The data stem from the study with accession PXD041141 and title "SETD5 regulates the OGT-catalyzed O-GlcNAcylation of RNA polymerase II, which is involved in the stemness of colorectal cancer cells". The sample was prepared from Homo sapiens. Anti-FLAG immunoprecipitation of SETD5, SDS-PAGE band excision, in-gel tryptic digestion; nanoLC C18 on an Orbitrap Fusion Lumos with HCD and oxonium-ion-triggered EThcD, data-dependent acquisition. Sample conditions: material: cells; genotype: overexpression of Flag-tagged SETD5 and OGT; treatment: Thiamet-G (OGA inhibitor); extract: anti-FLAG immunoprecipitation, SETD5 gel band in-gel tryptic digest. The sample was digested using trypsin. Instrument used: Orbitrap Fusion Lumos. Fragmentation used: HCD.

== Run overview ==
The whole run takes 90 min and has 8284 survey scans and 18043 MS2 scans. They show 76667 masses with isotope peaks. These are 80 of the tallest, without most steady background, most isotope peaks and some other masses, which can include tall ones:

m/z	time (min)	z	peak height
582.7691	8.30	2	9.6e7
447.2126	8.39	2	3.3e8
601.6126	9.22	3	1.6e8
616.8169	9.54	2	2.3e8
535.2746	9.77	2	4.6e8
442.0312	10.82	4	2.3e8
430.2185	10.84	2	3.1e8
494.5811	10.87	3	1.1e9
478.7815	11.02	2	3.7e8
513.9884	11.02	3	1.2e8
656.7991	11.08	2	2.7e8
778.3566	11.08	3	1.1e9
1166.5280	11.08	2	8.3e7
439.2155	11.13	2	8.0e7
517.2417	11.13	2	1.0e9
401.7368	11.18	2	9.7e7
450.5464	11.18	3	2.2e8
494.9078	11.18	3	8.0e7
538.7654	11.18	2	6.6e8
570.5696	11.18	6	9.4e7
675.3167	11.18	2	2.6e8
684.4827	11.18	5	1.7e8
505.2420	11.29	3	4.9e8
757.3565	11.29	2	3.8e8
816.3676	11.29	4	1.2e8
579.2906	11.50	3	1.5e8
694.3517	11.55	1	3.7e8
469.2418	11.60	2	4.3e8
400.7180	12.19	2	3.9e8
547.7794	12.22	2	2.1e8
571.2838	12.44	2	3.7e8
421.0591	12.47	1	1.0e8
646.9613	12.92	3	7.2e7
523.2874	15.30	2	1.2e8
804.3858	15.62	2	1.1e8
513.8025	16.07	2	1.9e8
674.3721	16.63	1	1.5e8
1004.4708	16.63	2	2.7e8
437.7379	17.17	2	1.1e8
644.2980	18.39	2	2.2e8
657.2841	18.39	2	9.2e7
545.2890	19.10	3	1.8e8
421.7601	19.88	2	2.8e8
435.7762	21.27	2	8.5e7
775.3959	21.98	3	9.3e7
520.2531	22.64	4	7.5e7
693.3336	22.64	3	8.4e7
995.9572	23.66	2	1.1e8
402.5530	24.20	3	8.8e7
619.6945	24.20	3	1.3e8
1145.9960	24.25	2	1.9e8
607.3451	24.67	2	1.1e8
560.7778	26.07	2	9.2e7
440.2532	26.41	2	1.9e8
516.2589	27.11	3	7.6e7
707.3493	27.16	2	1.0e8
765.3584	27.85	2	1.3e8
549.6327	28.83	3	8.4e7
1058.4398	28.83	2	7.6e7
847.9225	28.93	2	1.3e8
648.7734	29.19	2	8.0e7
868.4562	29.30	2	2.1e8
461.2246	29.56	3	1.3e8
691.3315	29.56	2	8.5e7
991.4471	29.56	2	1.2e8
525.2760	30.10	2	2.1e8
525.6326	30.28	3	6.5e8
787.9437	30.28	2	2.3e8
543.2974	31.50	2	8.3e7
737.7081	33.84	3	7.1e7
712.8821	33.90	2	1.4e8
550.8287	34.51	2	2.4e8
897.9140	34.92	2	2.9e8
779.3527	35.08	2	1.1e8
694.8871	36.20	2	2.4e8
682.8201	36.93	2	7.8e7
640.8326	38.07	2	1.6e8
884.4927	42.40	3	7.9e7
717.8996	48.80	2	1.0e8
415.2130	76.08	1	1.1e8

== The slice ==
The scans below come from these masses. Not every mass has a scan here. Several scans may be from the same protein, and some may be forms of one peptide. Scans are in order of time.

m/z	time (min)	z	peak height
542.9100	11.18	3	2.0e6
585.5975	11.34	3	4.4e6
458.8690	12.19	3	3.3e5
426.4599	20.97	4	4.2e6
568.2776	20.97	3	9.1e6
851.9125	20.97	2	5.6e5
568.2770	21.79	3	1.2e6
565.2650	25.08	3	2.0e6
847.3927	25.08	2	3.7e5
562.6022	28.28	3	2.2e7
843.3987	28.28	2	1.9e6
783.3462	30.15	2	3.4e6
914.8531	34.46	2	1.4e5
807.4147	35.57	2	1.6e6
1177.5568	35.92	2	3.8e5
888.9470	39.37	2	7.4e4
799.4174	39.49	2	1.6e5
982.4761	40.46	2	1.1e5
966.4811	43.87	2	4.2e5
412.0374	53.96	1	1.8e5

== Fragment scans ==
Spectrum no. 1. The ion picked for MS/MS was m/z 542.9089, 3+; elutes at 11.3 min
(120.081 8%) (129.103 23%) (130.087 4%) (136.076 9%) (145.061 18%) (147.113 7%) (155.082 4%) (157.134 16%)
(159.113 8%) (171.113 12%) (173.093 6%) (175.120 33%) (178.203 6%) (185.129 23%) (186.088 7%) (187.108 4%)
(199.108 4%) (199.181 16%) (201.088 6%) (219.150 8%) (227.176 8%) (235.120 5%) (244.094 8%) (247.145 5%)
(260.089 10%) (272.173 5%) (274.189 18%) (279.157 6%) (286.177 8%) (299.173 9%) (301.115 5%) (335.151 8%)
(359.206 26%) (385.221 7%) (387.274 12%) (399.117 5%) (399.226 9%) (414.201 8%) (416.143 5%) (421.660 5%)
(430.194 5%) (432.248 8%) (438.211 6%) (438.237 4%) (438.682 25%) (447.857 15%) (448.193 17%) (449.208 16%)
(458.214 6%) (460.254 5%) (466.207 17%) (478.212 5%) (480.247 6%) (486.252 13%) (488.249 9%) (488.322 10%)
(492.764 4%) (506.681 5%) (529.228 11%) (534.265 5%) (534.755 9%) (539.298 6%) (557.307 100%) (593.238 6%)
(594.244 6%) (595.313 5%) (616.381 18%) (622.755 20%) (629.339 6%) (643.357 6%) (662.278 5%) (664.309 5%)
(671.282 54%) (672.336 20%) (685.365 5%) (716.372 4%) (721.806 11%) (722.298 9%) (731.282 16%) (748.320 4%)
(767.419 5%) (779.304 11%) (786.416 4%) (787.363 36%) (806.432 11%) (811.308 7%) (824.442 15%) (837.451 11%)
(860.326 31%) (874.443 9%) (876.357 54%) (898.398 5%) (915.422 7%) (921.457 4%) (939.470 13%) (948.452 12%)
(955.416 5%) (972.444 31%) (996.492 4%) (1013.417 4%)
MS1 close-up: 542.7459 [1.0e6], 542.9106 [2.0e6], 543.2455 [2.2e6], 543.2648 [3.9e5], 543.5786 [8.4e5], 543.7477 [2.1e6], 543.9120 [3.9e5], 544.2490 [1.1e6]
Possible peptides:
1. LATPGSSHPGEEEC(+57.02)R, 99%
From: Histone-lysine N-methyltransferase SETD5 (SETD5, Q9C0A6)
Explained peaks:
* 175.120 = y1
* 335.151 = y2
* 593.238 = y4
* 779.304 = y6
* 876.357 = y7
* 438.682 = y7++
* 1013.417 = y8
* 594.244 = y10++
* 622.755 = y11++
* 671.282 = y12++
* 447.857 = y12+++
* 721.806 = y13++
* 185.129 = b2
* 286.177 = b3
* 662.278 = y12-H2O++
* 748.320 = y14-H2O++
* 157.134 = a2
* 466.207 = PGSSH internal
* 448.193 = y12+++ isotope

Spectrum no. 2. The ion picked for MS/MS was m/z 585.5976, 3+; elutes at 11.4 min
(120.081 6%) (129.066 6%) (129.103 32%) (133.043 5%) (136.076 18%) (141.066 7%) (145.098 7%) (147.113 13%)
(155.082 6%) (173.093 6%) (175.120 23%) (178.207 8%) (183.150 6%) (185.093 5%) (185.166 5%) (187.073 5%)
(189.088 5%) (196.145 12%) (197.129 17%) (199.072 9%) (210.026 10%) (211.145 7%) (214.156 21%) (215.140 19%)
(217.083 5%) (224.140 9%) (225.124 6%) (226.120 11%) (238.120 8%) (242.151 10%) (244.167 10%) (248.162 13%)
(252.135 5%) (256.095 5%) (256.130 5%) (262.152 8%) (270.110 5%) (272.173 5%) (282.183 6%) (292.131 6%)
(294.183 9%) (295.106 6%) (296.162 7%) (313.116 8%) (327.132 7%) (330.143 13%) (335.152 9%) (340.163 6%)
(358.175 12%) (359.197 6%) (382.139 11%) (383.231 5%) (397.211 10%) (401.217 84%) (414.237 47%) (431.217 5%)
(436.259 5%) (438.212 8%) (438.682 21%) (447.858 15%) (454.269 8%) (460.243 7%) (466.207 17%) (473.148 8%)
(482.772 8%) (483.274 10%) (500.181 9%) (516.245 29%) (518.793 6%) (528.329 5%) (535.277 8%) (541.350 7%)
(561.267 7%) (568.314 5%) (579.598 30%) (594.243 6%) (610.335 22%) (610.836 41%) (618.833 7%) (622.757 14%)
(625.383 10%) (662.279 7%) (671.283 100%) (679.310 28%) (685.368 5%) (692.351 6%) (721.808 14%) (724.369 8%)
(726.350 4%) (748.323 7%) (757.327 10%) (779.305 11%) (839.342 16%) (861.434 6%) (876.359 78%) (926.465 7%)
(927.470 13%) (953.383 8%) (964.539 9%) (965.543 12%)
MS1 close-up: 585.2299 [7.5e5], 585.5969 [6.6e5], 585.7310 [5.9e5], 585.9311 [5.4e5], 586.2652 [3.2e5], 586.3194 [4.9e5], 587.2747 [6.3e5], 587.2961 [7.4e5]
Relative to scan 1, this peptide measures about 128.07 Da heavier. The peaks in common include scan 1's y2, y6, y7, y7++, y10++, y11++, y12++ and y13++. Moved by the same mass: that scan's b3 to 414.237 (b4 here).
Possible peptides:
1. QLATPGSSHPGEEEC(+57.02)R, 99%
From: Histone-lysine N-methyltransferase SETD5 (SETD5, Q9C0A6)
Explained peaks:
* 175.120 = y1
* 335.152 = y2
* 779.305 = y6
* 876.359 = y7
* 438.682 = y7++
* 594.243 = y10++
* 622.757 = y11++
* 671.283 = y12++
* 721.808 = y13++
* 757.327 = y14++
* 242.151 = b2
* 414.237 = b4
* 568.314 = b6
* 662.279 = y12-H2O++
* 748.323 = y14-H2O++
* 224.140 = b2-H2O
* 225.124 = b2-NH3
* 296.162 = b3-NH3
* 397.211 = b4-NH3
* 724.369 = b8-H2O
* 861.434 = b9-H2O
* 431.217 = b9-H2O++
* 214.156 = a2
* 579.598 = precursor-H2O+++
* 238.120 = TPG-H2O internal
* 256.130 = TPG internal
* 383.231 = LATP internal
* 466.207 = PGSSH internal
* 133.043 = imm(C(cam))

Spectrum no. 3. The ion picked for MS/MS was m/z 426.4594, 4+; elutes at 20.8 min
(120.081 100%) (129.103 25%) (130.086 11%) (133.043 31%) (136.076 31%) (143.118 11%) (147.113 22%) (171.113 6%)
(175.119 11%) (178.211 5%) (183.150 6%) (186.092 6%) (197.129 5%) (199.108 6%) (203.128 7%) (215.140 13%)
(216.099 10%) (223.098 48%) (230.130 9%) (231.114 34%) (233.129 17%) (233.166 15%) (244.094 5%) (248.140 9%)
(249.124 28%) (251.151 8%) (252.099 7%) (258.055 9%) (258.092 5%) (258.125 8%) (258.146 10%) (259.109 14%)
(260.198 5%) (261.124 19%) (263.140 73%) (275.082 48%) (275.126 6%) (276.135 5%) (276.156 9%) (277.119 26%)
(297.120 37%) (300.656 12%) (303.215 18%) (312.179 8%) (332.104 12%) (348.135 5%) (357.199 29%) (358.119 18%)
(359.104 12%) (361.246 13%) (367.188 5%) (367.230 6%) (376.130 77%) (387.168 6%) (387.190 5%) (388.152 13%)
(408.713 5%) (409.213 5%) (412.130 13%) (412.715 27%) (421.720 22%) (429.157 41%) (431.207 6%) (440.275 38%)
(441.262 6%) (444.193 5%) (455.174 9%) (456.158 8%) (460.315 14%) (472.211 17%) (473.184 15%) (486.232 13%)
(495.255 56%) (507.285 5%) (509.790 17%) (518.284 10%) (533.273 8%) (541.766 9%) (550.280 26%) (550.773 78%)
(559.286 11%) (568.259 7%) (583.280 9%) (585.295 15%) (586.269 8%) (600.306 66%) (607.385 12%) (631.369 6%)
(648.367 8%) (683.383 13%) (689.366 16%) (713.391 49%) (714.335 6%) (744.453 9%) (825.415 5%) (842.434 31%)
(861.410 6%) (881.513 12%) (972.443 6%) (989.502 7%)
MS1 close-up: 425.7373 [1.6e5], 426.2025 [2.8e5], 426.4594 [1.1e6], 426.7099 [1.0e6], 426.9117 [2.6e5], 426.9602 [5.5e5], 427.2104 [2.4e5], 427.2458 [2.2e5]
Possible peptides:
1. C(+57.02)NTPLQFELC(+57.02)HRK, 99%
From: Histone-lysine N-methyltransferase SETD5 (SETD5, Q9C0A6)
Explained peaks:
* 147.113 = y1
* 303.215 = y2
* 440.275 = y3
* 600.306 = y4
* 300.656 = y4++
* 713.391 = y5
* 357.199 = y5++
* 842.434 = y6
* 421.720 = y6++
* 989.502 = y7
* 495.255 = y7++
* 559.286 = y8++
* 275.082 = b2
* 376.130 = b3
* 473.184 = b4
* 586.269 = b5
* 129.103 = y1-H2O
* 130.086 = y1-NH3
* 583.280 = y4-NH3
* 412.715 = y6-H2O++
* 550.280 = y8-H2O++
* 550.773 = y8-NH3++
* 258.055 = b2-NH3
* 358.119 = b3-H2O
* 359.104 = b3-NH3
* 455.174 = b4-H2O
* 456.158 = b4-NH3
* 568.259 = b5-H2O
* 133.043 = a1
* 348.135 = a3
* 171.113 = TP-CO internal
* 199.108 = TP internal
* 216.099 = NT internal
* 248.140 = QF-CO internal
* 249.124 = FE-CO internal
* 259.109 = FE-H2O internal
* 276.135 = QF internal
* 277.119 = FE internal
* 120.081 = imm(F)

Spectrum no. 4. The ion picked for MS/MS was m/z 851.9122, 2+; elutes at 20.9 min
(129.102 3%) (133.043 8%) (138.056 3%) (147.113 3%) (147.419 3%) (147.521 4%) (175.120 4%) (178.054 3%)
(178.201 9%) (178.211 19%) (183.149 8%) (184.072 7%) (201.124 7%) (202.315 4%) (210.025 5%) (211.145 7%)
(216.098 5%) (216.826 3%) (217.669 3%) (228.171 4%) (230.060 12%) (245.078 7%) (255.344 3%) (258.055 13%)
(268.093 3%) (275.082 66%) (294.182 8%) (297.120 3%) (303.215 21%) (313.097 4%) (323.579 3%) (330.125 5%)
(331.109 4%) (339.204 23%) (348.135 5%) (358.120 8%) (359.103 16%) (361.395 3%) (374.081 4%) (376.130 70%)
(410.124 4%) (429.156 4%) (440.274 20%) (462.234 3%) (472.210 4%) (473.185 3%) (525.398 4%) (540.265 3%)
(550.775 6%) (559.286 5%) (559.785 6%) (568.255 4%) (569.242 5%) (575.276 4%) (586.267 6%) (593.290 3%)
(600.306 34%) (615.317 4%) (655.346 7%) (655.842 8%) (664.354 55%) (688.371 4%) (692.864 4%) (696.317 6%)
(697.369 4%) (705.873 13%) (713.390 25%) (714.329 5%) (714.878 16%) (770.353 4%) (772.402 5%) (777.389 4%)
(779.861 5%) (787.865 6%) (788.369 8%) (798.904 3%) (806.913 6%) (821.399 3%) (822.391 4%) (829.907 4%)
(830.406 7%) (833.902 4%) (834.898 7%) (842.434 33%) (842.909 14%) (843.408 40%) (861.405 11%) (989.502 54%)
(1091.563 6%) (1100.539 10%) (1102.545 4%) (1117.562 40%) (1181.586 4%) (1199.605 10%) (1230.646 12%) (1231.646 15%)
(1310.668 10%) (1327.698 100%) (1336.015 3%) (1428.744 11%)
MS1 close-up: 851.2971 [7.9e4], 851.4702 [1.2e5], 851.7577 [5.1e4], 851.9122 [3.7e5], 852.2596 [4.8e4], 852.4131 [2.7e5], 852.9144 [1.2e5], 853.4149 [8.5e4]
Same neutral mass as scan 3, at another charge and at about the same time. Recurring here: scan 3's y1, y2, y3, y4, y5, y6, y7 and y8++.
Possible peptides:
1. C(+57.02)NTPLQFELC(+57.02)HRK, 99%
From: Histone-lysine N-methyltransferase SETD5 (SETD5, Q9C0A6)
Explained peaks:
* 147.113 = y1
* 303.215 = y2
* 440.274 = y3
* 600.306 = y4
* 713.390 = y5
* 842.434 = y6
* 989.502 = y7
* 1117.562 = y8
* 559.286 = y8++
* 1230.646 = y9
* 1327.698 = y10
* 664.354 = y10++
* 1428.744 = y11
* 714.878 = y11++
* 275.082 = b2
* 376.130 = b3
* 473.185 = b4
* 586.267 = b5
* 714.329 = b6
* 129.102 = y1-H2O
* 1100.539 = y8-NH3
* 550.775 = y8-NH3++
* 1310.668 = y10-NH3
* 655.346 = y10-H2O++
* 655.842 = y10-NH3++
* 705.873 = y11-H2O++
* 258.055 = b2-NH3
* 358.120 = b3-H2O
* 359.103 = b3-NH3
* 568.255 = b5-H2O
* 569.242 = b5-NH3
* 696.317 = b6-H2O
* 770.353 = b12-NH3++
* 133.043 = a1
* 348.135 = a3
* 842.909 = precursor-H2O++
* 843.408 = precursor-NH3++
* 183.149 = PL-CO internal
* 211.145 = PL internal
* 216.098 = NT internal
* 339.204 = PLQ internal
* 615.317 = PLQFE internal
* 559.785 = y8++ isotope
* 1231.646 = y9 isotope

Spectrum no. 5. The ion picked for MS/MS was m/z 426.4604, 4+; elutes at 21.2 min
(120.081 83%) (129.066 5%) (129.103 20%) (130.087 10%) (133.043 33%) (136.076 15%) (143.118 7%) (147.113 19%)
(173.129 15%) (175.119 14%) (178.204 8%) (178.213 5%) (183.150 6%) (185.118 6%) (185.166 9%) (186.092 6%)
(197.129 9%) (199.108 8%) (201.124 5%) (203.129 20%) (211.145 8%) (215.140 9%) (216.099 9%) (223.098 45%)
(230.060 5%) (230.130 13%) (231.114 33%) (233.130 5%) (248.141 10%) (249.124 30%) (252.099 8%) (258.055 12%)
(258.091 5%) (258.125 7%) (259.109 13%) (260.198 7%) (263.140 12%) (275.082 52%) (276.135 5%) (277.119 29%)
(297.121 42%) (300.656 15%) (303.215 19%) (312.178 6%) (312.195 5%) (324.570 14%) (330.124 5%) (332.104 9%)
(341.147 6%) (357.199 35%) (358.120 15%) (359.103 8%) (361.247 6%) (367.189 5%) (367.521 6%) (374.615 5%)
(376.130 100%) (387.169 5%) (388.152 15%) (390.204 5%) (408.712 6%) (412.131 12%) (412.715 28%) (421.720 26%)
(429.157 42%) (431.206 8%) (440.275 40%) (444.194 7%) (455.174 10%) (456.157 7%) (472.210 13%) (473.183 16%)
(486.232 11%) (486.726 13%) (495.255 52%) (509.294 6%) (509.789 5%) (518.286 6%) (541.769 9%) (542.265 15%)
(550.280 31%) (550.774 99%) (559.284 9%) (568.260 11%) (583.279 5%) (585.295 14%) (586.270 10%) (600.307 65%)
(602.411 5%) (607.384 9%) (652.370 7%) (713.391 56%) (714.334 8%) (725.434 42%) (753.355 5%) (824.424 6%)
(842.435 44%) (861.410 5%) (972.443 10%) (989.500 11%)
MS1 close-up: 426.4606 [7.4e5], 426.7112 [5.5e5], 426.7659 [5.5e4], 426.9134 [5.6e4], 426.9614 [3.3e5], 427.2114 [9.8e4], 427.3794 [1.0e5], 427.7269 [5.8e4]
Same neutral mass as scan 4, at another charge and at about the same time. The peaks in common include scan 4's y1, y2, y3, y4, y5, y6, y7 and y8++.
Possible peptides:
1. C(+57.02)NTPLQFELC(+57.02)HRK, 99%
From: Histone-lysine N-methyltransferase SETD5 (SETD5, Q9C0A6)
Explained peaks:
* 147.113 = y1
* 303.215 = y2
* 440.275 = y3
* 600.307 = y4
* 300.656 = y4++
* 713.391 = y5
* 357.199 = y5++
* 842.435 = y6
* 421.720 = y6++
* 989.500 = y7
* 495.255 = y7++
* 559.284 = y8++
* 275.082 = b2
* 376.130 = b3
* 473.183 = b4
* 586.270 = b5
* 714.334 = b6
* 129.103 = y1-H2O
* 130.087 = y1-NH3
* 583.279 = y4-NH3
* 824.424 = y6-H2O
* 412.715 = y6-H2O++
* 550.280 = y8-H2O++
* 550.774 = y8-NH3++
* 258.055 = b2-NH3
* 358.120 = b3-H2O
* 359.103 = b3-NH3
* 455.174 = b4-H2O
* 456.157 = b4-NH3
* 568.260 = b5-H2O
* 133.043 = a1
* 183.150 = PL-CO internal
* 199.108 = TP internal
* 211.145 = PL internal
* 216.099 = NT internal
* 248.141 = QF-CO internal
* 249.124 = FE-CO internal
* 259.109 = FE-H2O internal
* 276.135 = QF internal
* 277.119 = FE internal
* 312.195 = TPL internal
* 390.204 = FEL internal
* 120.081 = imm(F)

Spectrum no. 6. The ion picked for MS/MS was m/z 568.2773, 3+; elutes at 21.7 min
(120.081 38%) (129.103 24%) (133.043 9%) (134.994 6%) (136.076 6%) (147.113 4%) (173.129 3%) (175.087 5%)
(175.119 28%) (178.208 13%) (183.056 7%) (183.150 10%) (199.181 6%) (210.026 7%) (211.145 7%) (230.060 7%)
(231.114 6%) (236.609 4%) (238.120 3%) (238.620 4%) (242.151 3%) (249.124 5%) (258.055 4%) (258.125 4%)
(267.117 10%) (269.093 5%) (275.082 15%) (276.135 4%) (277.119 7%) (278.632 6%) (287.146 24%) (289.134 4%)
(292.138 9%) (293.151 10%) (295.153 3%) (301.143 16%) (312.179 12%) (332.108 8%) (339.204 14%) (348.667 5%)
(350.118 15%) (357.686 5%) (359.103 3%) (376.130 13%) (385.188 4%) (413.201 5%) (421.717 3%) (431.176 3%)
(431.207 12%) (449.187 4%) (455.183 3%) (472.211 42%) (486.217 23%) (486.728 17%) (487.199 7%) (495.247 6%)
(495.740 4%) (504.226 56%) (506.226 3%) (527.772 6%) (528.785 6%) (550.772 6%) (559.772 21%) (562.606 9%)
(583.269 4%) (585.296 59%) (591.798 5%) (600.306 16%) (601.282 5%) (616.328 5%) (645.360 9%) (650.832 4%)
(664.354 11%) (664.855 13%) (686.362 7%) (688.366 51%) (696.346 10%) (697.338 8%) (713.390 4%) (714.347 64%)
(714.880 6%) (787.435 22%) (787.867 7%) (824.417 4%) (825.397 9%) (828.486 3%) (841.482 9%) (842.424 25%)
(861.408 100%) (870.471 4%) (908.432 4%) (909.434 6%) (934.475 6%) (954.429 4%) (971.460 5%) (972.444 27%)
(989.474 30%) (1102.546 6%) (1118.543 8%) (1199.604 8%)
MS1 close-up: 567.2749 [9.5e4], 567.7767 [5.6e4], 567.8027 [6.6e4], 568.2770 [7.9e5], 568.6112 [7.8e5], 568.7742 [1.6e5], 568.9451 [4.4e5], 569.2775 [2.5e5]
The same neutral mass as scan 4, at another charge. The peaks in common include scan 4's b2, b3, y1, y4, y5, y6, y10++ and y11++.
Possible peptides:
1. C(+57.02)NTPLQFELC(+57.02)HRK, 99%
From: Histone-lysine N-methyltransferase SETD5 (SETD5, Q9C0A6)
Explained peaks:
* 147.113 = y1
* 600.306 = y4
* 713.390 = y5
* 842.424 = y6
* 421.717 = y6++
* 495.247 = y7++
* 664.354 = y10++
* 714.880 = y11++
* 275.082 = b2
* 376.130 = b3
* 861.408 = b7
* 129.103 = y1-H2O
* 583.269 = y4-NH3
* 292.138 = y4-NH3++
* 824.417 = y6-H2O
* 825.397 = y6-NH3
* 413.201 = y6-NH3++
* 550.772 = y8-NH3++
* 258.055 = b2-NH3
* 359.103 = b3-NH3
* 972.444 = b8-H2O
* 133.043 = a1
* 562.606 = precursor-NH3+++
* 339.204 = PLQ internal
* 120.081 = imm(F)
* 664.855 = y10++ isotope

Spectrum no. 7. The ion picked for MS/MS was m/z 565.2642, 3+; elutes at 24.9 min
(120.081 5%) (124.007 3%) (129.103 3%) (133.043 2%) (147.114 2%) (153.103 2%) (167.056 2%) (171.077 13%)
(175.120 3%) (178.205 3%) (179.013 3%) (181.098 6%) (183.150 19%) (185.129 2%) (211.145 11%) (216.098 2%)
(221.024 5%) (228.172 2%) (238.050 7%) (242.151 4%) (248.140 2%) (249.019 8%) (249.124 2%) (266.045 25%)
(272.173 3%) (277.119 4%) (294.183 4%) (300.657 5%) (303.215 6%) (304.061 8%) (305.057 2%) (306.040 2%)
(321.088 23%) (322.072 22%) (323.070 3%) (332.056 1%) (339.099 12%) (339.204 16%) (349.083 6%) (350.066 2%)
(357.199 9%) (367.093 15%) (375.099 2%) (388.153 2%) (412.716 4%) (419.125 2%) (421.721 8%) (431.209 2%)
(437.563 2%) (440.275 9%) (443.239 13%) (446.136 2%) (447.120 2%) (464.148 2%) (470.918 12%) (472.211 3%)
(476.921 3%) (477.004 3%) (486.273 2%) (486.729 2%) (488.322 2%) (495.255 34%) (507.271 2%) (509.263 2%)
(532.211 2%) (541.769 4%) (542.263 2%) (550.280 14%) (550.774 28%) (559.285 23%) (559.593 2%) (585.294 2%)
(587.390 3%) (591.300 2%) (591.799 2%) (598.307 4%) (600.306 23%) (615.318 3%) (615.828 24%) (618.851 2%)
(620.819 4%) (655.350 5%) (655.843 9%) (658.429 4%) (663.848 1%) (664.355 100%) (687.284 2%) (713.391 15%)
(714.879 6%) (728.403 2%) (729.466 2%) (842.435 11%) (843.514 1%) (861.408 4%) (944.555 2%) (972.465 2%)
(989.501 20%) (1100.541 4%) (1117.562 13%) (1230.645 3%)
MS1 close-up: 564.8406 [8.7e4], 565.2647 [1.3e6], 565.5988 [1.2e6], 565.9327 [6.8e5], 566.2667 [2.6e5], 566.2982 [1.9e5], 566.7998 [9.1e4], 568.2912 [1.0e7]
Against scan 3, the neutral mass is about 9.04 Da lighter. The peaks in common include scan 3's y4++, y5, y5++, y6, y6++, y7, y7++ and y8++. Moved by the same mass: that scan's b2 to 266.045, b3 to 367.093, b4 to 464.148.
Possible peptides:
1. C(+47.98)NTPLQFELC(+57.02)HRK, 85%
From: Histone-lysine N-methyltransferase SETD5 (SETD5, Q9C0A6)
Explained peaks:
* 147.114 = y1
* 303.215 = y2
* 440.275 = y3
* 600.306 = y4
* 300.657 = y4++
* 713.391 = y5
* 357.199 = y5++
* 842.435 = y6
* 421.721 = y6++
* 989.501 = y7
* 495.255 = y7++
* 1117.562 = y8
* 559.285 = y8++
* 1230.645 = y9
* 615.828 = y9++
* 664.355 = y10++
* 443.239 = y10+++
* 714.879 = y11++
* 476.921 = y11+++
* 266.045 = b2
* 367.093 = b3
* 464.148 = b4
* 129.103 = y1-H2O
* 412.716 = y6-H2O++
* 1100.541 = y8-NH3
* 550.280 = y8-H2O++
* 550.774 = y8-NH3++
* 655.350 = y10-H2O++
* 655.843 = y10-NH3++
* 249.019 = b2-NH3
* 349.083 = b3-H2O
* 350.066 = b3-NH3
* 446.136 = b4-H2O
* 447.120 = b4-NH3
* 687.284 = b6-H2O
* 124.007 = a1
* 238.050 = a2
* 339.099 = a3
* 559.593 = precursor-NH3+++
* 183.150 = PL-CO internal
* 211.145 = PL internal
* 216.098 = NT internal
* 242.151 = LQ internal
* 249.124 = FE-CO internal
* 277.119 = FE internal
* 339.204 = PLQ internal
* 486.273 = PLQF internal
* 615.318 = PLQFE internal
* 728.403 = PLQFEL internal
* 120.081 = imm(F)
* 133.043 = imm(C(cam))

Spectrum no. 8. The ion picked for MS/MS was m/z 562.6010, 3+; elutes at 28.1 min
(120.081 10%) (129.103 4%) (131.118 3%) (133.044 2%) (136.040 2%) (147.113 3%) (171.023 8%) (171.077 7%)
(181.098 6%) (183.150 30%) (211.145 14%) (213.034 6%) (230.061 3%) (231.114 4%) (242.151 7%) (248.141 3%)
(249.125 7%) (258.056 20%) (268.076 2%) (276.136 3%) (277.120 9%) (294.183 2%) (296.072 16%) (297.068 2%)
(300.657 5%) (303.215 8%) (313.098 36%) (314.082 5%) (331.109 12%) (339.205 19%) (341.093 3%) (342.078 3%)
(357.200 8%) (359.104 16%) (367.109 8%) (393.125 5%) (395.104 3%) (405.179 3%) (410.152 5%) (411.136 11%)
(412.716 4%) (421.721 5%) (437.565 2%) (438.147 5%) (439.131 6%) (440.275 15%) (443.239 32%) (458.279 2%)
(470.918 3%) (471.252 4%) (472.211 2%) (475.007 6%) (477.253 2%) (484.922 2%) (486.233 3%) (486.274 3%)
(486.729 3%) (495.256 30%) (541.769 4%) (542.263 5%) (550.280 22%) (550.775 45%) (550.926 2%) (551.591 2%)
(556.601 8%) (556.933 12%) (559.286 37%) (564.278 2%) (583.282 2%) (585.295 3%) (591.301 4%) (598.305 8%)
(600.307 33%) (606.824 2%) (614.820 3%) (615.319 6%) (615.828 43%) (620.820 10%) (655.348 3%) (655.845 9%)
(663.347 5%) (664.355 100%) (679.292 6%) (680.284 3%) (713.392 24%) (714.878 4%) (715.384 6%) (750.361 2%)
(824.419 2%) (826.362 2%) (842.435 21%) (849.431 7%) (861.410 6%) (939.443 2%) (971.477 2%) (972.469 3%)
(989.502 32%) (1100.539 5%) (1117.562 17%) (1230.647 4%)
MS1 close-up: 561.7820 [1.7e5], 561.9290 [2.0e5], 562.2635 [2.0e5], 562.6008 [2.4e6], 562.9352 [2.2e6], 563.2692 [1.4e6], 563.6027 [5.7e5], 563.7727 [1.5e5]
Compared with scan 3, the neutral mass is about 17.03 Da lighter. Recurring here: scan 3's y4++, y5, y5++, y6, y6++, y7, y7++ and y8++. Shifted by that mass: that scan's b2 to 258.056, b3 to 359.104.
Possible peptides:
1. C(+57.02)N(-17.03)TPLQFELC(+57.02)HRK, 90%
From: Histone-lysine N-methyltransferase SETD5 (SETD5, Q9C0A6)
Explained peaks:
* 147.113 = y1
* 303.215 = y2
* 440.275 = y3
* 600.307 = y4
* 300.657 = y4++
* 713.392 = y5
* 357.200 = y5++
* 842.435 = y6
* 421.721 = y6++
* 989.502 = y7
* 495.256 = y7++
* 1117.562 = y8
* 559.286 = y8++
* 1230.647 = y9
* 615.828 = y9++
* 664.355 = y10++
* 443.239 = y10+++
* 714.878 = y11++
* 258.056 = b2
* 359.104 = b3
* 129.103 = y1-H2O
* 583.282 = y4-NH3
* 824.419 = y6-H2O
* 412.716 = y6-H2O++
* 972.469 = y7-NH3
* 1100.539 = y8-NH3
* 550.280 = y8-H2O++
* 550.775 = y8-NH3++
* 606.824 = y9-H2O++
* 655.348 = y10-H2O++
* 655.845 = y10-NH3++
* 341.093 = b3-H2O
* 342.078 = b3-NH3
* 438.147 = b4-H2O
* 439.131 = b4-NH3
* 679.292 = b6-H2O
* 826.362 = b7-H2O
* 133.044 = a1
* 230.061 = a2
* 331.109 = a3
* 556.601 = precursor-H2O+++
* 556.933 = precursor-NH3+++
* 183.150 = PL-CO internal
* 211.145 = PL internal
* 242.151 = LQ internal
* 248.141 = QF-CO internal
* 249.125 = FE-CO internal
* 276.136 = QF internal
* 277.120 = FE internal
* 339.205 = PLQ internal
* 405.179 = QFE internal
* 486.274 = PLQF internal
* 615.319 = PLQFE internal
* 120.081 = imm(F)
* 715.384 = y11++ isotope

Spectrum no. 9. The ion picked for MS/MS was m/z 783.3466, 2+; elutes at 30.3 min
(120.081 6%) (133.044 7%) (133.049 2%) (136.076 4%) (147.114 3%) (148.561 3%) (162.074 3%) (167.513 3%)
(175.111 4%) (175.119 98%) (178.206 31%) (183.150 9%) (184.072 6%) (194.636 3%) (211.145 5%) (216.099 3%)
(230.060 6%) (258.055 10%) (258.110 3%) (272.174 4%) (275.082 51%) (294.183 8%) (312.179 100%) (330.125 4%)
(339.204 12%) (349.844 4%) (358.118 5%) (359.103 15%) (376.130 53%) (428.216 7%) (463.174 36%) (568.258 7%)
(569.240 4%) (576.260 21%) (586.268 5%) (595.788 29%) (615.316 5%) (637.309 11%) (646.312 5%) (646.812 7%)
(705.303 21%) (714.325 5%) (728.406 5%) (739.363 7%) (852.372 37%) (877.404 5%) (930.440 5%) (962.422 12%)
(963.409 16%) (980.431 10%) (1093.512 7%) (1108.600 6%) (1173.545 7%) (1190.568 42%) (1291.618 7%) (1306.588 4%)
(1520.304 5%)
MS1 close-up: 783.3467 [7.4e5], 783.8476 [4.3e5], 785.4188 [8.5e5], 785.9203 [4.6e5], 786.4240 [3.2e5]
Relative to scan 3, this peptide measures about 137.13 Da lighter. Shared peaks include that scan's b2, b3 and b5. Moved by the same mass: that scan's y4 to 463.174 (y3 here), y5 to 576.260 (y4 here), y6 to 705.303 (y5 here), y7 to 852.372 (y6 here).
Possible peptides:
1. C(+57.02)NTPLQFELC(+47.98)HR, 90%
From: Histone-lysine N-methyltransferase SETD5 (SETD5, Q9C0A6)
Explained peaks:
* 175.119 = y1
* 312.179 = y2
* 463.174 = y3
* 576.260 = y4
* 705.303 = y5
* 852.372 = y6
* 980.431 = y7
* 1093.512 = y8
* 1190.568 = y9
* 595.788 = y9++
* 1291.618 = y10
* 646.312 = y10++
* 275.082 = b2
* 376.130 = b3
* 586.268 = b5
* 714.325 = b6
* 962.422 = y7-H2O
* 963.409 = y7-NH3
* 1173.545 = y9-NH3
* 637.309 = y10-H2O++
* 258.055 = b2-NH3
* 358.118 = b3-H2O
* 359.103 = b3-NH3
* 568.258 = b5-H2O
* 569.240 = b5-NH3
* 133.044 = a1
* 183.150 = PL-CO internal
* 211.145 = PL internal
* 216.099 = NT internal
* 339.204 = PLQ internal
* 615.316 = PLQFE internal
* 728.406 = PLQFEL internal
* 120.081 = imm(F)
* 646.812 = y10++ isotope

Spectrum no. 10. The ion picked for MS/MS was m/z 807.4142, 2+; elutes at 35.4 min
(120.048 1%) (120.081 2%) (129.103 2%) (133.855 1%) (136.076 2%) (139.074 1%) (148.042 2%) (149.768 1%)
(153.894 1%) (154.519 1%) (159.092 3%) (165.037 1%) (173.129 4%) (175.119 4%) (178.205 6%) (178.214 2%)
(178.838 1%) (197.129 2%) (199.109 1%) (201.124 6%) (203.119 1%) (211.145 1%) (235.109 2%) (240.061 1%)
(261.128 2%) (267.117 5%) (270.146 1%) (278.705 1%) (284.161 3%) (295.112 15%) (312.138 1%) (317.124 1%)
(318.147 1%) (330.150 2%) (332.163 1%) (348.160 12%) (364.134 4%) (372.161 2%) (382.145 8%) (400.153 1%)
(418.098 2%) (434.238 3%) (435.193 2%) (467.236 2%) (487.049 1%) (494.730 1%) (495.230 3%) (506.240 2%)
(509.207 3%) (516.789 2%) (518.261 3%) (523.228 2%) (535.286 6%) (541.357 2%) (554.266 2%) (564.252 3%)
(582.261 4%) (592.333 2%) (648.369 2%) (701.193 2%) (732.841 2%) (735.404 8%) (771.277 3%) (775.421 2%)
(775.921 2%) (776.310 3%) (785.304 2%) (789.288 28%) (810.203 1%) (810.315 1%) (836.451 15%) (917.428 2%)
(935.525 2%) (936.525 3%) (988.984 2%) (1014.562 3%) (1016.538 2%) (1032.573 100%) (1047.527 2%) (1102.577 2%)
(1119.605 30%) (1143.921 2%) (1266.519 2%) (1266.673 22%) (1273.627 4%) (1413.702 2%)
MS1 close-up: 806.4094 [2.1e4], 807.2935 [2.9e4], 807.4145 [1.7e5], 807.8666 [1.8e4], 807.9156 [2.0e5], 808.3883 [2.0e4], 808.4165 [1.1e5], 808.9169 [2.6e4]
Possible peptides:
1. SLM(+15.99)FSPVTSLTTASR, 99%
From: Histone-lysine N-methyltransferase SETD5 (SETD5, Q9C0A6)
Explained peaks:
* 175.119 = y1
* 434.238 = y4
* 535.286 = y5
* 648.369 = y6
* 735.404 = y7
* 836.451 = y8
* 935.525 = y9
* 1032.573 = y10
* 516.789 = y10++
* 1119.605 = y11
* 1266.673 = y12
* 1413.702 = y13
* 201.124 = b2
* 348.160 = b3
* 495.230 = b4
* 582.261 = b5
* 518.261 = y5-NH3
* 1014.562 = y10-H2O
* 1102.577 = y11-NH3
* 284.161 = b3-CH4SO
* 330.150 = b3-H2O
* 564.252 = b5-H2O
* 173.129 = a2
* 467.236 = a4
* 554.266 = a5
* 775.421 = precursor-CH4SO++
* 197.129 = PV internal
* 235.109 = FS internal
* 261.128 = LM(+15.99) internal
* 267.117 = M(+15.99)F-CO internal
* 295.112 = M(+15.99)F internal
* 332.163 = FSP internal
* 364.134 = M(+15.99)FS-H2O internal
* 382.145 = M(+15.99)FS internal
* 120.081 = imm(F)
* 775.921 = precursor-CH4SO++ isotope

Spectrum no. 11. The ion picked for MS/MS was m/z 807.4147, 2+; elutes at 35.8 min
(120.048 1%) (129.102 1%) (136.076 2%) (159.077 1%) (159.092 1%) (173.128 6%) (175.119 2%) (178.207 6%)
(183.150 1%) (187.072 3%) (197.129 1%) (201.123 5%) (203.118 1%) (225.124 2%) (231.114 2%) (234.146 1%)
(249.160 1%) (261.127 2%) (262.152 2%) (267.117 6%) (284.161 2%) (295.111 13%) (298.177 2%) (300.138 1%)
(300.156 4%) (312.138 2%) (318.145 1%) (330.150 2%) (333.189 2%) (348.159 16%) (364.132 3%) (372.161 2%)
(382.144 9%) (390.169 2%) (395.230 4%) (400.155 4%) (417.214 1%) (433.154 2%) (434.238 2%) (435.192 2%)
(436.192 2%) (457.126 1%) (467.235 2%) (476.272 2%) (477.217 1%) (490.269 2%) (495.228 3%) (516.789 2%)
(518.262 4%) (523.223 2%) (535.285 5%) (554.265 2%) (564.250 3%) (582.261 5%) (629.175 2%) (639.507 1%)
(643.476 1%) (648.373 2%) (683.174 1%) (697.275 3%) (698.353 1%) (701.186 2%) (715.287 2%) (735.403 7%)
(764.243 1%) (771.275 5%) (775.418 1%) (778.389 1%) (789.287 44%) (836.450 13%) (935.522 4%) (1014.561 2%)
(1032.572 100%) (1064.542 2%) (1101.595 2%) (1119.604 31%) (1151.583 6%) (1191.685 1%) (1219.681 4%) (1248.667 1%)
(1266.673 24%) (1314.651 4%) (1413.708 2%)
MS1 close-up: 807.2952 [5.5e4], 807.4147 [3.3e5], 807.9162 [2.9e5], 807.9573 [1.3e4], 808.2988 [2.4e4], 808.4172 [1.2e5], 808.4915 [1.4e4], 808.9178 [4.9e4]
The same precursor as scan 10 and at about the same time. Shared peaks include scan 10's y7, y8, y9, y10, y10++, y11, y12 and y13.
Possible peptides:
1. SLM(+15.99)FSPVTSLTTASR, 99%
From: Histone-lysine N-methyltransferase SETD5 (SETD5, Q9C0A6)
Explained peaks:
* 175.119 = y1
* 262.152 = y2
* 333.189 = y3
* 434.238 = y4
* 535.285 = y5
* 648.373 = y6
* 735.403 = y7
* 836.450 = y8
* 935.522 = y9
* 1032.572 = y10
* 516.789 = y10++
* 1119.604 = y11
* 1266.673 = y12
* 1413.708 = y13
* 201.123 = b2
* 348.159 = b3
* 495.228 = b4
* 582.261 = b5
* 778.389 = b7
* 417.214 = y4-NH3
* 518.262 = y5-NH3
* 1014.561 = y10-H2O
* 1101.595 = y11-H2O
* 1248.667 = y12-H2O
* 698.353 = y13-H2O++
* 284.161 = b3-CH4SO
* 330.150 = b3-H2O
* 477.217 = b4-H2O
* 564.250 = b5-H2O
* 173.128 = a2
* 467.235 = a4
* 554.265 = a5
* 775.418 = precursor-CH4SO++
* 159.077 = AS internal
* 197.129 = PV internal
* 261.127 = LM(+15.99) internal
* 267.117 = M(+15.99)F-CO internal
* 295.111 = M(+15.99)F internal
* 298.177 = PVT internal
* 364.132 = M(+15.99)FS-H2O internal
* 382.144 = M(+15.99)FS internal

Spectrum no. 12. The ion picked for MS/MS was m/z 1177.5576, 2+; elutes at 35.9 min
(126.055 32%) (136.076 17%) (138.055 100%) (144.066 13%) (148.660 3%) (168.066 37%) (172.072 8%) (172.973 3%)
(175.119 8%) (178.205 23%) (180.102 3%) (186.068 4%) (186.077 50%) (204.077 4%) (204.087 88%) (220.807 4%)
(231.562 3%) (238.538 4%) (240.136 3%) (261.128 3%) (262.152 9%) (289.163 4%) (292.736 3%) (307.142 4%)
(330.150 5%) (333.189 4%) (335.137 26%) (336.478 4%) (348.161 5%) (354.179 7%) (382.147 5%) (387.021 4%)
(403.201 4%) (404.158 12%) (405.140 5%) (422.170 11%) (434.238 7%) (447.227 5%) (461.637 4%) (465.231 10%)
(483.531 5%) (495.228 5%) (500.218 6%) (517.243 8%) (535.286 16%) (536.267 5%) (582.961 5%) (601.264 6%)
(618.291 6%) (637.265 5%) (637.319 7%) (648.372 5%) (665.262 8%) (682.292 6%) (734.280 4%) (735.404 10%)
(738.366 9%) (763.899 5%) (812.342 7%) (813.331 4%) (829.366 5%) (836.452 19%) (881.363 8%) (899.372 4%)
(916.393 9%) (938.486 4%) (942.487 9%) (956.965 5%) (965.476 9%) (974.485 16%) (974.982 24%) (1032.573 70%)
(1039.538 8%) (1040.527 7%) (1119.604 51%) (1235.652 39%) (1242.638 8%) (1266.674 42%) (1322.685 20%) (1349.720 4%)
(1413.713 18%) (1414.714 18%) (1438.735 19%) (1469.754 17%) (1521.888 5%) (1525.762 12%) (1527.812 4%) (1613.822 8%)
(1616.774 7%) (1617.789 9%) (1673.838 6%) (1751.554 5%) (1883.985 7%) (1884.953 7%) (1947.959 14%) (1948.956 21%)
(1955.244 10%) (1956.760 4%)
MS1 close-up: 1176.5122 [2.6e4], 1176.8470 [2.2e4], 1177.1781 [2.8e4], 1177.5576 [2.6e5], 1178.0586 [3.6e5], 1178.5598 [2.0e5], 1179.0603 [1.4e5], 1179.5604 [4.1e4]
Possible peptides:
1. NGYSLM(+15.99)FSPVTSLTTASR, carrying O-linked sugar of composition HexNAc2 (+406.159 Da) at an undetermined site, 90%
From: Histone-lysine N-methyltransferase SETD5 (SETD5, Q9C0A6)
Explained peaks:
* 175.119 = y1
* 262.152 = y2
* 333.189 = y3
* 434.238 = y4
* 535.286 = y5
* 648.372 = y6
* 735.404 = y7
* 836.452 = y8
* 1032.573 = y10
* 1119.604 = y11
* 1266.674 = y12
* 1413.713 = y13
* 763.899 = y14++
* 1613.822 = y15
* 172.072 = b2
* 335.137 = b3
* 422.170 = b4
* 682.292 = b6
* 829.366 = b7
* 916.393 = b8
* 1349.720 = y13-CH4SO
* 404.158 = b4-H2O
* 405.140 = b4-NH3
* 517.243 = b5-H2O
* 618.291 = b6-CH4SO
* 665.262 = b6-NH3
* 899.372 = b8-NH3
* 307.142 = a3
* 138.055 = ox HexNAc fragment
* 144.066 = ox HexNAc fragment
* 168.066 = ox HexNAc-2H2O
* 186.077 = ox HexNAc-H2O
* 204.087 = ox HexNAc
* 974.485 = Y0++
* 1947.959 = Y0
* 261.128 = LM(+15.99) internal
* 330.150 = SLM(+15.99)-H2O internal
* 348.161 = SLM(+15.99) internal
* 382.147 = M(+15.99)FS internal
* 495.228 = SLM(+15.99)F internal
* 136.076 = imm(Y)
* 974.982 = Y0++ isotope
* 1414.714 = y13 isotope
* 1948.956 = Y0 isotope

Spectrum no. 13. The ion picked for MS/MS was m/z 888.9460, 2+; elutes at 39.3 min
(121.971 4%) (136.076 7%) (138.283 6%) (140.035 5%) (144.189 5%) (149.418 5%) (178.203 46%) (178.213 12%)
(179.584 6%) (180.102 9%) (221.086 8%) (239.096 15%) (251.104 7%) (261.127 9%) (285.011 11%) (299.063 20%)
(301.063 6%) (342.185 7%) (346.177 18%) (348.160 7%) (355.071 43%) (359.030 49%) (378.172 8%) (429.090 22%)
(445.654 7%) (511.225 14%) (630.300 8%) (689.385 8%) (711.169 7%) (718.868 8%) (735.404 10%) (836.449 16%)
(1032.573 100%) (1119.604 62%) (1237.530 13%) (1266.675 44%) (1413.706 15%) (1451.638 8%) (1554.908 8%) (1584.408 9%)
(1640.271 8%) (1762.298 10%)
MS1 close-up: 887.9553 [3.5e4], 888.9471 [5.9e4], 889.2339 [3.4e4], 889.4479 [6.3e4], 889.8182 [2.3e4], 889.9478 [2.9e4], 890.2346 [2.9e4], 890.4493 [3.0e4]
Relative to scan 11, this peptide measures about 163.06 Da heavier. Recurring here: that scan's y7, y8, y10, y11, y12 and y13. Shifted by that mass: scan 11's b3 to 511.225 (b4 here).
Possible peptides:
1. YSLM(+15.99)FSPVTSLTTASR, 90%
From: Histone-lysine N-methyltransferase SETD5 (SETD5, Q9C0A6)
Explained peaks:
* 735.404 = y7
* 836.449 = y8
* 1032.573 = y10
* 1119.604 = y11
* 1266.675 = y12
* 1413.706 = y13
* 251.104 = b2
* 511.225 = b4
* 346.177 = b3-H2O
* 261.127 = LM(+15.99) internal
* 348.160 = SLM(+15.99) internal
* 136.076 = imm(Y)

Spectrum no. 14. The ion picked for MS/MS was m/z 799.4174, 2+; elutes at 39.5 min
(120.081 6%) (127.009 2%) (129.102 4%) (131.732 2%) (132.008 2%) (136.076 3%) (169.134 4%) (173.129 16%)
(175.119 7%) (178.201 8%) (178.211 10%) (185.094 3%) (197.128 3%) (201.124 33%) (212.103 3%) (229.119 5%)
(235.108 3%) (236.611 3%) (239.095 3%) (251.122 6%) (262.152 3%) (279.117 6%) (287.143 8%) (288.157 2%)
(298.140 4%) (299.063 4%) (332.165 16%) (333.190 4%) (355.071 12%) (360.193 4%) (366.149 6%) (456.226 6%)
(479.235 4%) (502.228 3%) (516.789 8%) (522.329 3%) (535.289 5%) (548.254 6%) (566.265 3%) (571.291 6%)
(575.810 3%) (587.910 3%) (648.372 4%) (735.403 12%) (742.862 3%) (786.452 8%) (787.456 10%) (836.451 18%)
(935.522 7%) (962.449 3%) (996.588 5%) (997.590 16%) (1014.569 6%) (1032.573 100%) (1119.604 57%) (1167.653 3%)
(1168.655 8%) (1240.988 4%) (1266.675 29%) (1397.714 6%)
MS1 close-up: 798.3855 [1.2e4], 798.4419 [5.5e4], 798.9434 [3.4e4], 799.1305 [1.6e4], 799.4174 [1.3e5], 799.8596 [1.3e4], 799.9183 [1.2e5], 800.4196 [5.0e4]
Compared with scan 10, the neutral mass is about 15.99 Da lighter. Recurring here: scan 10's y6, y7, y8, y9, y10, y10++, y11 and y12. Shifted by that mass: that scan's b3 to 332.165, b4 to 479.235, b5 to 566.265, y13 to 1397.714.
Possible peptides:
1. SLMFSPVTSLTTASR, 99%
From: Histone-lysine N-methyltransferase SETD5 (SETD5, Q9C0A6)
Explained peaks:
* 175.119 = y1
* 262.152 = y2
* 333.190 = y3
* 535.289 = y5
* 648.372 = y6
* 735.403 = y7
* 836.451 = y8
* 935.522 = y9
* 1032.573 = y10
* 516.789 = y10++
* 1119.604 = y11
* 1266.675 = y12
* 1397.714 = y13
* 201.124 = b2
* 332.165 = b3
* 479.235 = b4
* 566.265 = b5
* 1014.569 = y10-H2O
* 548.254 = b5-H2O
* 173.129 = a2
* 169.134 = PV-CO internal
* 185.094 = SP internal
* 197.128 = PV internal
* 235.108 = FS internal
* 251.122 = MF-CO internal
* 279.117 = MF internal
* 288.157 = VTS internal
* 366.149 = MFS internal
* 120.081 = imm(F)

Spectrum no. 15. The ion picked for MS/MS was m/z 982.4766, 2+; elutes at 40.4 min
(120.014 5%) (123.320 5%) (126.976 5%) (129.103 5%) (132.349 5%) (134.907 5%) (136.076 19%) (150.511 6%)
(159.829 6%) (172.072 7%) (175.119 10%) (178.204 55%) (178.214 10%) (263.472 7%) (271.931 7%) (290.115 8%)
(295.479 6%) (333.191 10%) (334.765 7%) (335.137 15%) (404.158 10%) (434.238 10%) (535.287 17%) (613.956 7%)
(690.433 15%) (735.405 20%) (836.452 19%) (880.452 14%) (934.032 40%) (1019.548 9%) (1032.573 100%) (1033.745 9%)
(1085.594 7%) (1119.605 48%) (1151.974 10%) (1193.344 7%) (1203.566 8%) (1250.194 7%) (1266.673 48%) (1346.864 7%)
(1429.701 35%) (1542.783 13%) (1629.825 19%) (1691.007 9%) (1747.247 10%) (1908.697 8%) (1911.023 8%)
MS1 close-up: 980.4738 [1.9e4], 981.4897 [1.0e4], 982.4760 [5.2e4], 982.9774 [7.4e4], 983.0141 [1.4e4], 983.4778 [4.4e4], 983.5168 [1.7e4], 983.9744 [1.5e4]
Against scan 14, the neutral mass is about 366.12 Da heavier. The peaks in common include that scan's y1, y3, y5, y7, y8, y10, y11 and y12.
Possible peptides:
1. NGYSLM(+31.99)FSPVTSLTTASR, 90%
From: Histone-lysine N-methyltransferase SETD5 (SETD5, Q9C0A6)
Explained peaks:
* 175.119 = y1
* 333.191 = y3
* 434.238 = y4
* 535.287 = y5
* 735.405 = y7
* 836.452 = y8
* 1032.573 = y10
* 1119.605 = y11
* 1266.673 = y12
* 1429.701 = y13
* 1542.783 = y14
* 1629.825 = y15
* 172.072 = b2
* 335.137 = b3
* 404.158 = b4-H2O
* 136.076 = imm(Y)

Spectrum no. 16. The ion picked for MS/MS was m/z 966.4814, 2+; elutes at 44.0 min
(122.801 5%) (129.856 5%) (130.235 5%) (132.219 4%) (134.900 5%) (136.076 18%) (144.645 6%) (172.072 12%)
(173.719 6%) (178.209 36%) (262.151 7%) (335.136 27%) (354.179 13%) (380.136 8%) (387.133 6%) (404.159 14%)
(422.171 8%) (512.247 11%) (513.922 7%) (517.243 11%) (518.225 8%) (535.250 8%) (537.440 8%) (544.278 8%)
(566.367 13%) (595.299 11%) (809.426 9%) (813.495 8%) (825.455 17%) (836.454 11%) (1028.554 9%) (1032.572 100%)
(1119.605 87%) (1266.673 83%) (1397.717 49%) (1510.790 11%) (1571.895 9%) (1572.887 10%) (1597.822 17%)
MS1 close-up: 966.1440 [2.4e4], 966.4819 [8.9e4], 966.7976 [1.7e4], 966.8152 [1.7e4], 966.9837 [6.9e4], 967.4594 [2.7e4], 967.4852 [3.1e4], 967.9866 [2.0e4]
Compared with scan 15, this peptide measures about 31.99 Da lighter. Shared peaks include scan 15's b2, b3, y8, y10, y11 and y12. Shifted by that mass: that scan's y13 to 1397.717, y14 to 1510.790, y15 to 1597.822.
Possible peptides:
1. NGYSLMFSPVTSLTTASR, 99%
From: Histone-lysine N-methyltransferase SETD5 (SETD5, Q9C0A6)
Explained peaks:
* 262.151 = y2
* 836.454 = y8
* 1032.572 = y10
* 1119.605 = y11
* 1266.673 = y12
* 1397.717 = y13
* 1510.790 = y14
* 1597.822 = y15
* 172.072 = b2
* 335.136 = b3
* 422.171 = b4
* 535.250 = b5
* 404.159 = b4-H2O
* 517.243 = b5-H2O
* 518.225 = b5-NH3
* 136.076 = imm(Y)

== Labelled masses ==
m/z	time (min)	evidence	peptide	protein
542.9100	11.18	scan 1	LATPGSSHPGEEEC(+57.02)R	SETD5
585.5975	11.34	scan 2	QLATPGSSHPGEEEC(+57.02)R	SETD5
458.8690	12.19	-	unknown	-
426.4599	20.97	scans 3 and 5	C(+57.02)NTPLQFELC(+57.02)HRK	SETD5
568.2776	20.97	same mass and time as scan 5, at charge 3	C(+57.02)NTPLQFELC(+57.02)HRK	SETD5
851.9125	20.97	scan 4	C(+57.02)NTPLQFELC(+57.02)HRK	SETD5
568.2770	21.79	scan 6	C(+57.02)NTPLQFELC(+57.02)HRK	SETD5
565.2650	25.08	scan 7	C(+47.98)NTPLQFELC(+57.02)HRK	SETD5
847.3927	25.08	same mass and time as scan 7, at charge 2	C(+47.98)NTPLQFELC(+57.02)HRK	SETD5
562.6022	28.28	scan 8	C(+57.02)N(-17.03)TPLQFELC(+57.02)HRK	SETD5
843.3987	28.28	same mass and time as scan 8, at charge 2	C(+57.02)N(-17.03)TPLQFELC(+57.02)HRK	SETD5
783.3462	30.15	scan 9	C(+57.02)NTPLQFELC(+47.98)HR	SETD5
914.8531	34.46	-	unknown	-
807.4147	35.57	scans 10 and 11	SLM(+15.99)FSPVTSLTTASR	SETD5
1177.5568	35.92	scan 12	NGYSLM(+15.99)FSPVTSLTTASR with O-linked sugar of composition HexNAc2 (+406.159 Da) (unlocalised)	SETD5
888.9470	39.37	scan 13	YSLM(+15.99)FSPVTSLTTASR	SETD5
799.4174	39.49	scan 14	SLMFSPVTSLTTASR	SETD5
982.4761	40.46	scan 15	NGYSLM(+31.99)FSPVTSLTTASR	SETD5
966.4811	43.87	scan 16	NGYSLMFSPVTSLTTASR	SETD5
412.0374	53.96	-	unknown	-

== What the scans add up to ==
- Scans 1, 2, 3, 4, 5, 6, 7, 8, 9, 10, 11, 12, 13, 14, 15 and 16: 7 peptides of Histone-lysine N-methyltransferase SETD5 (SETD5, Q9C0A6). These scans cover residues 867-913 of its 1442 residues.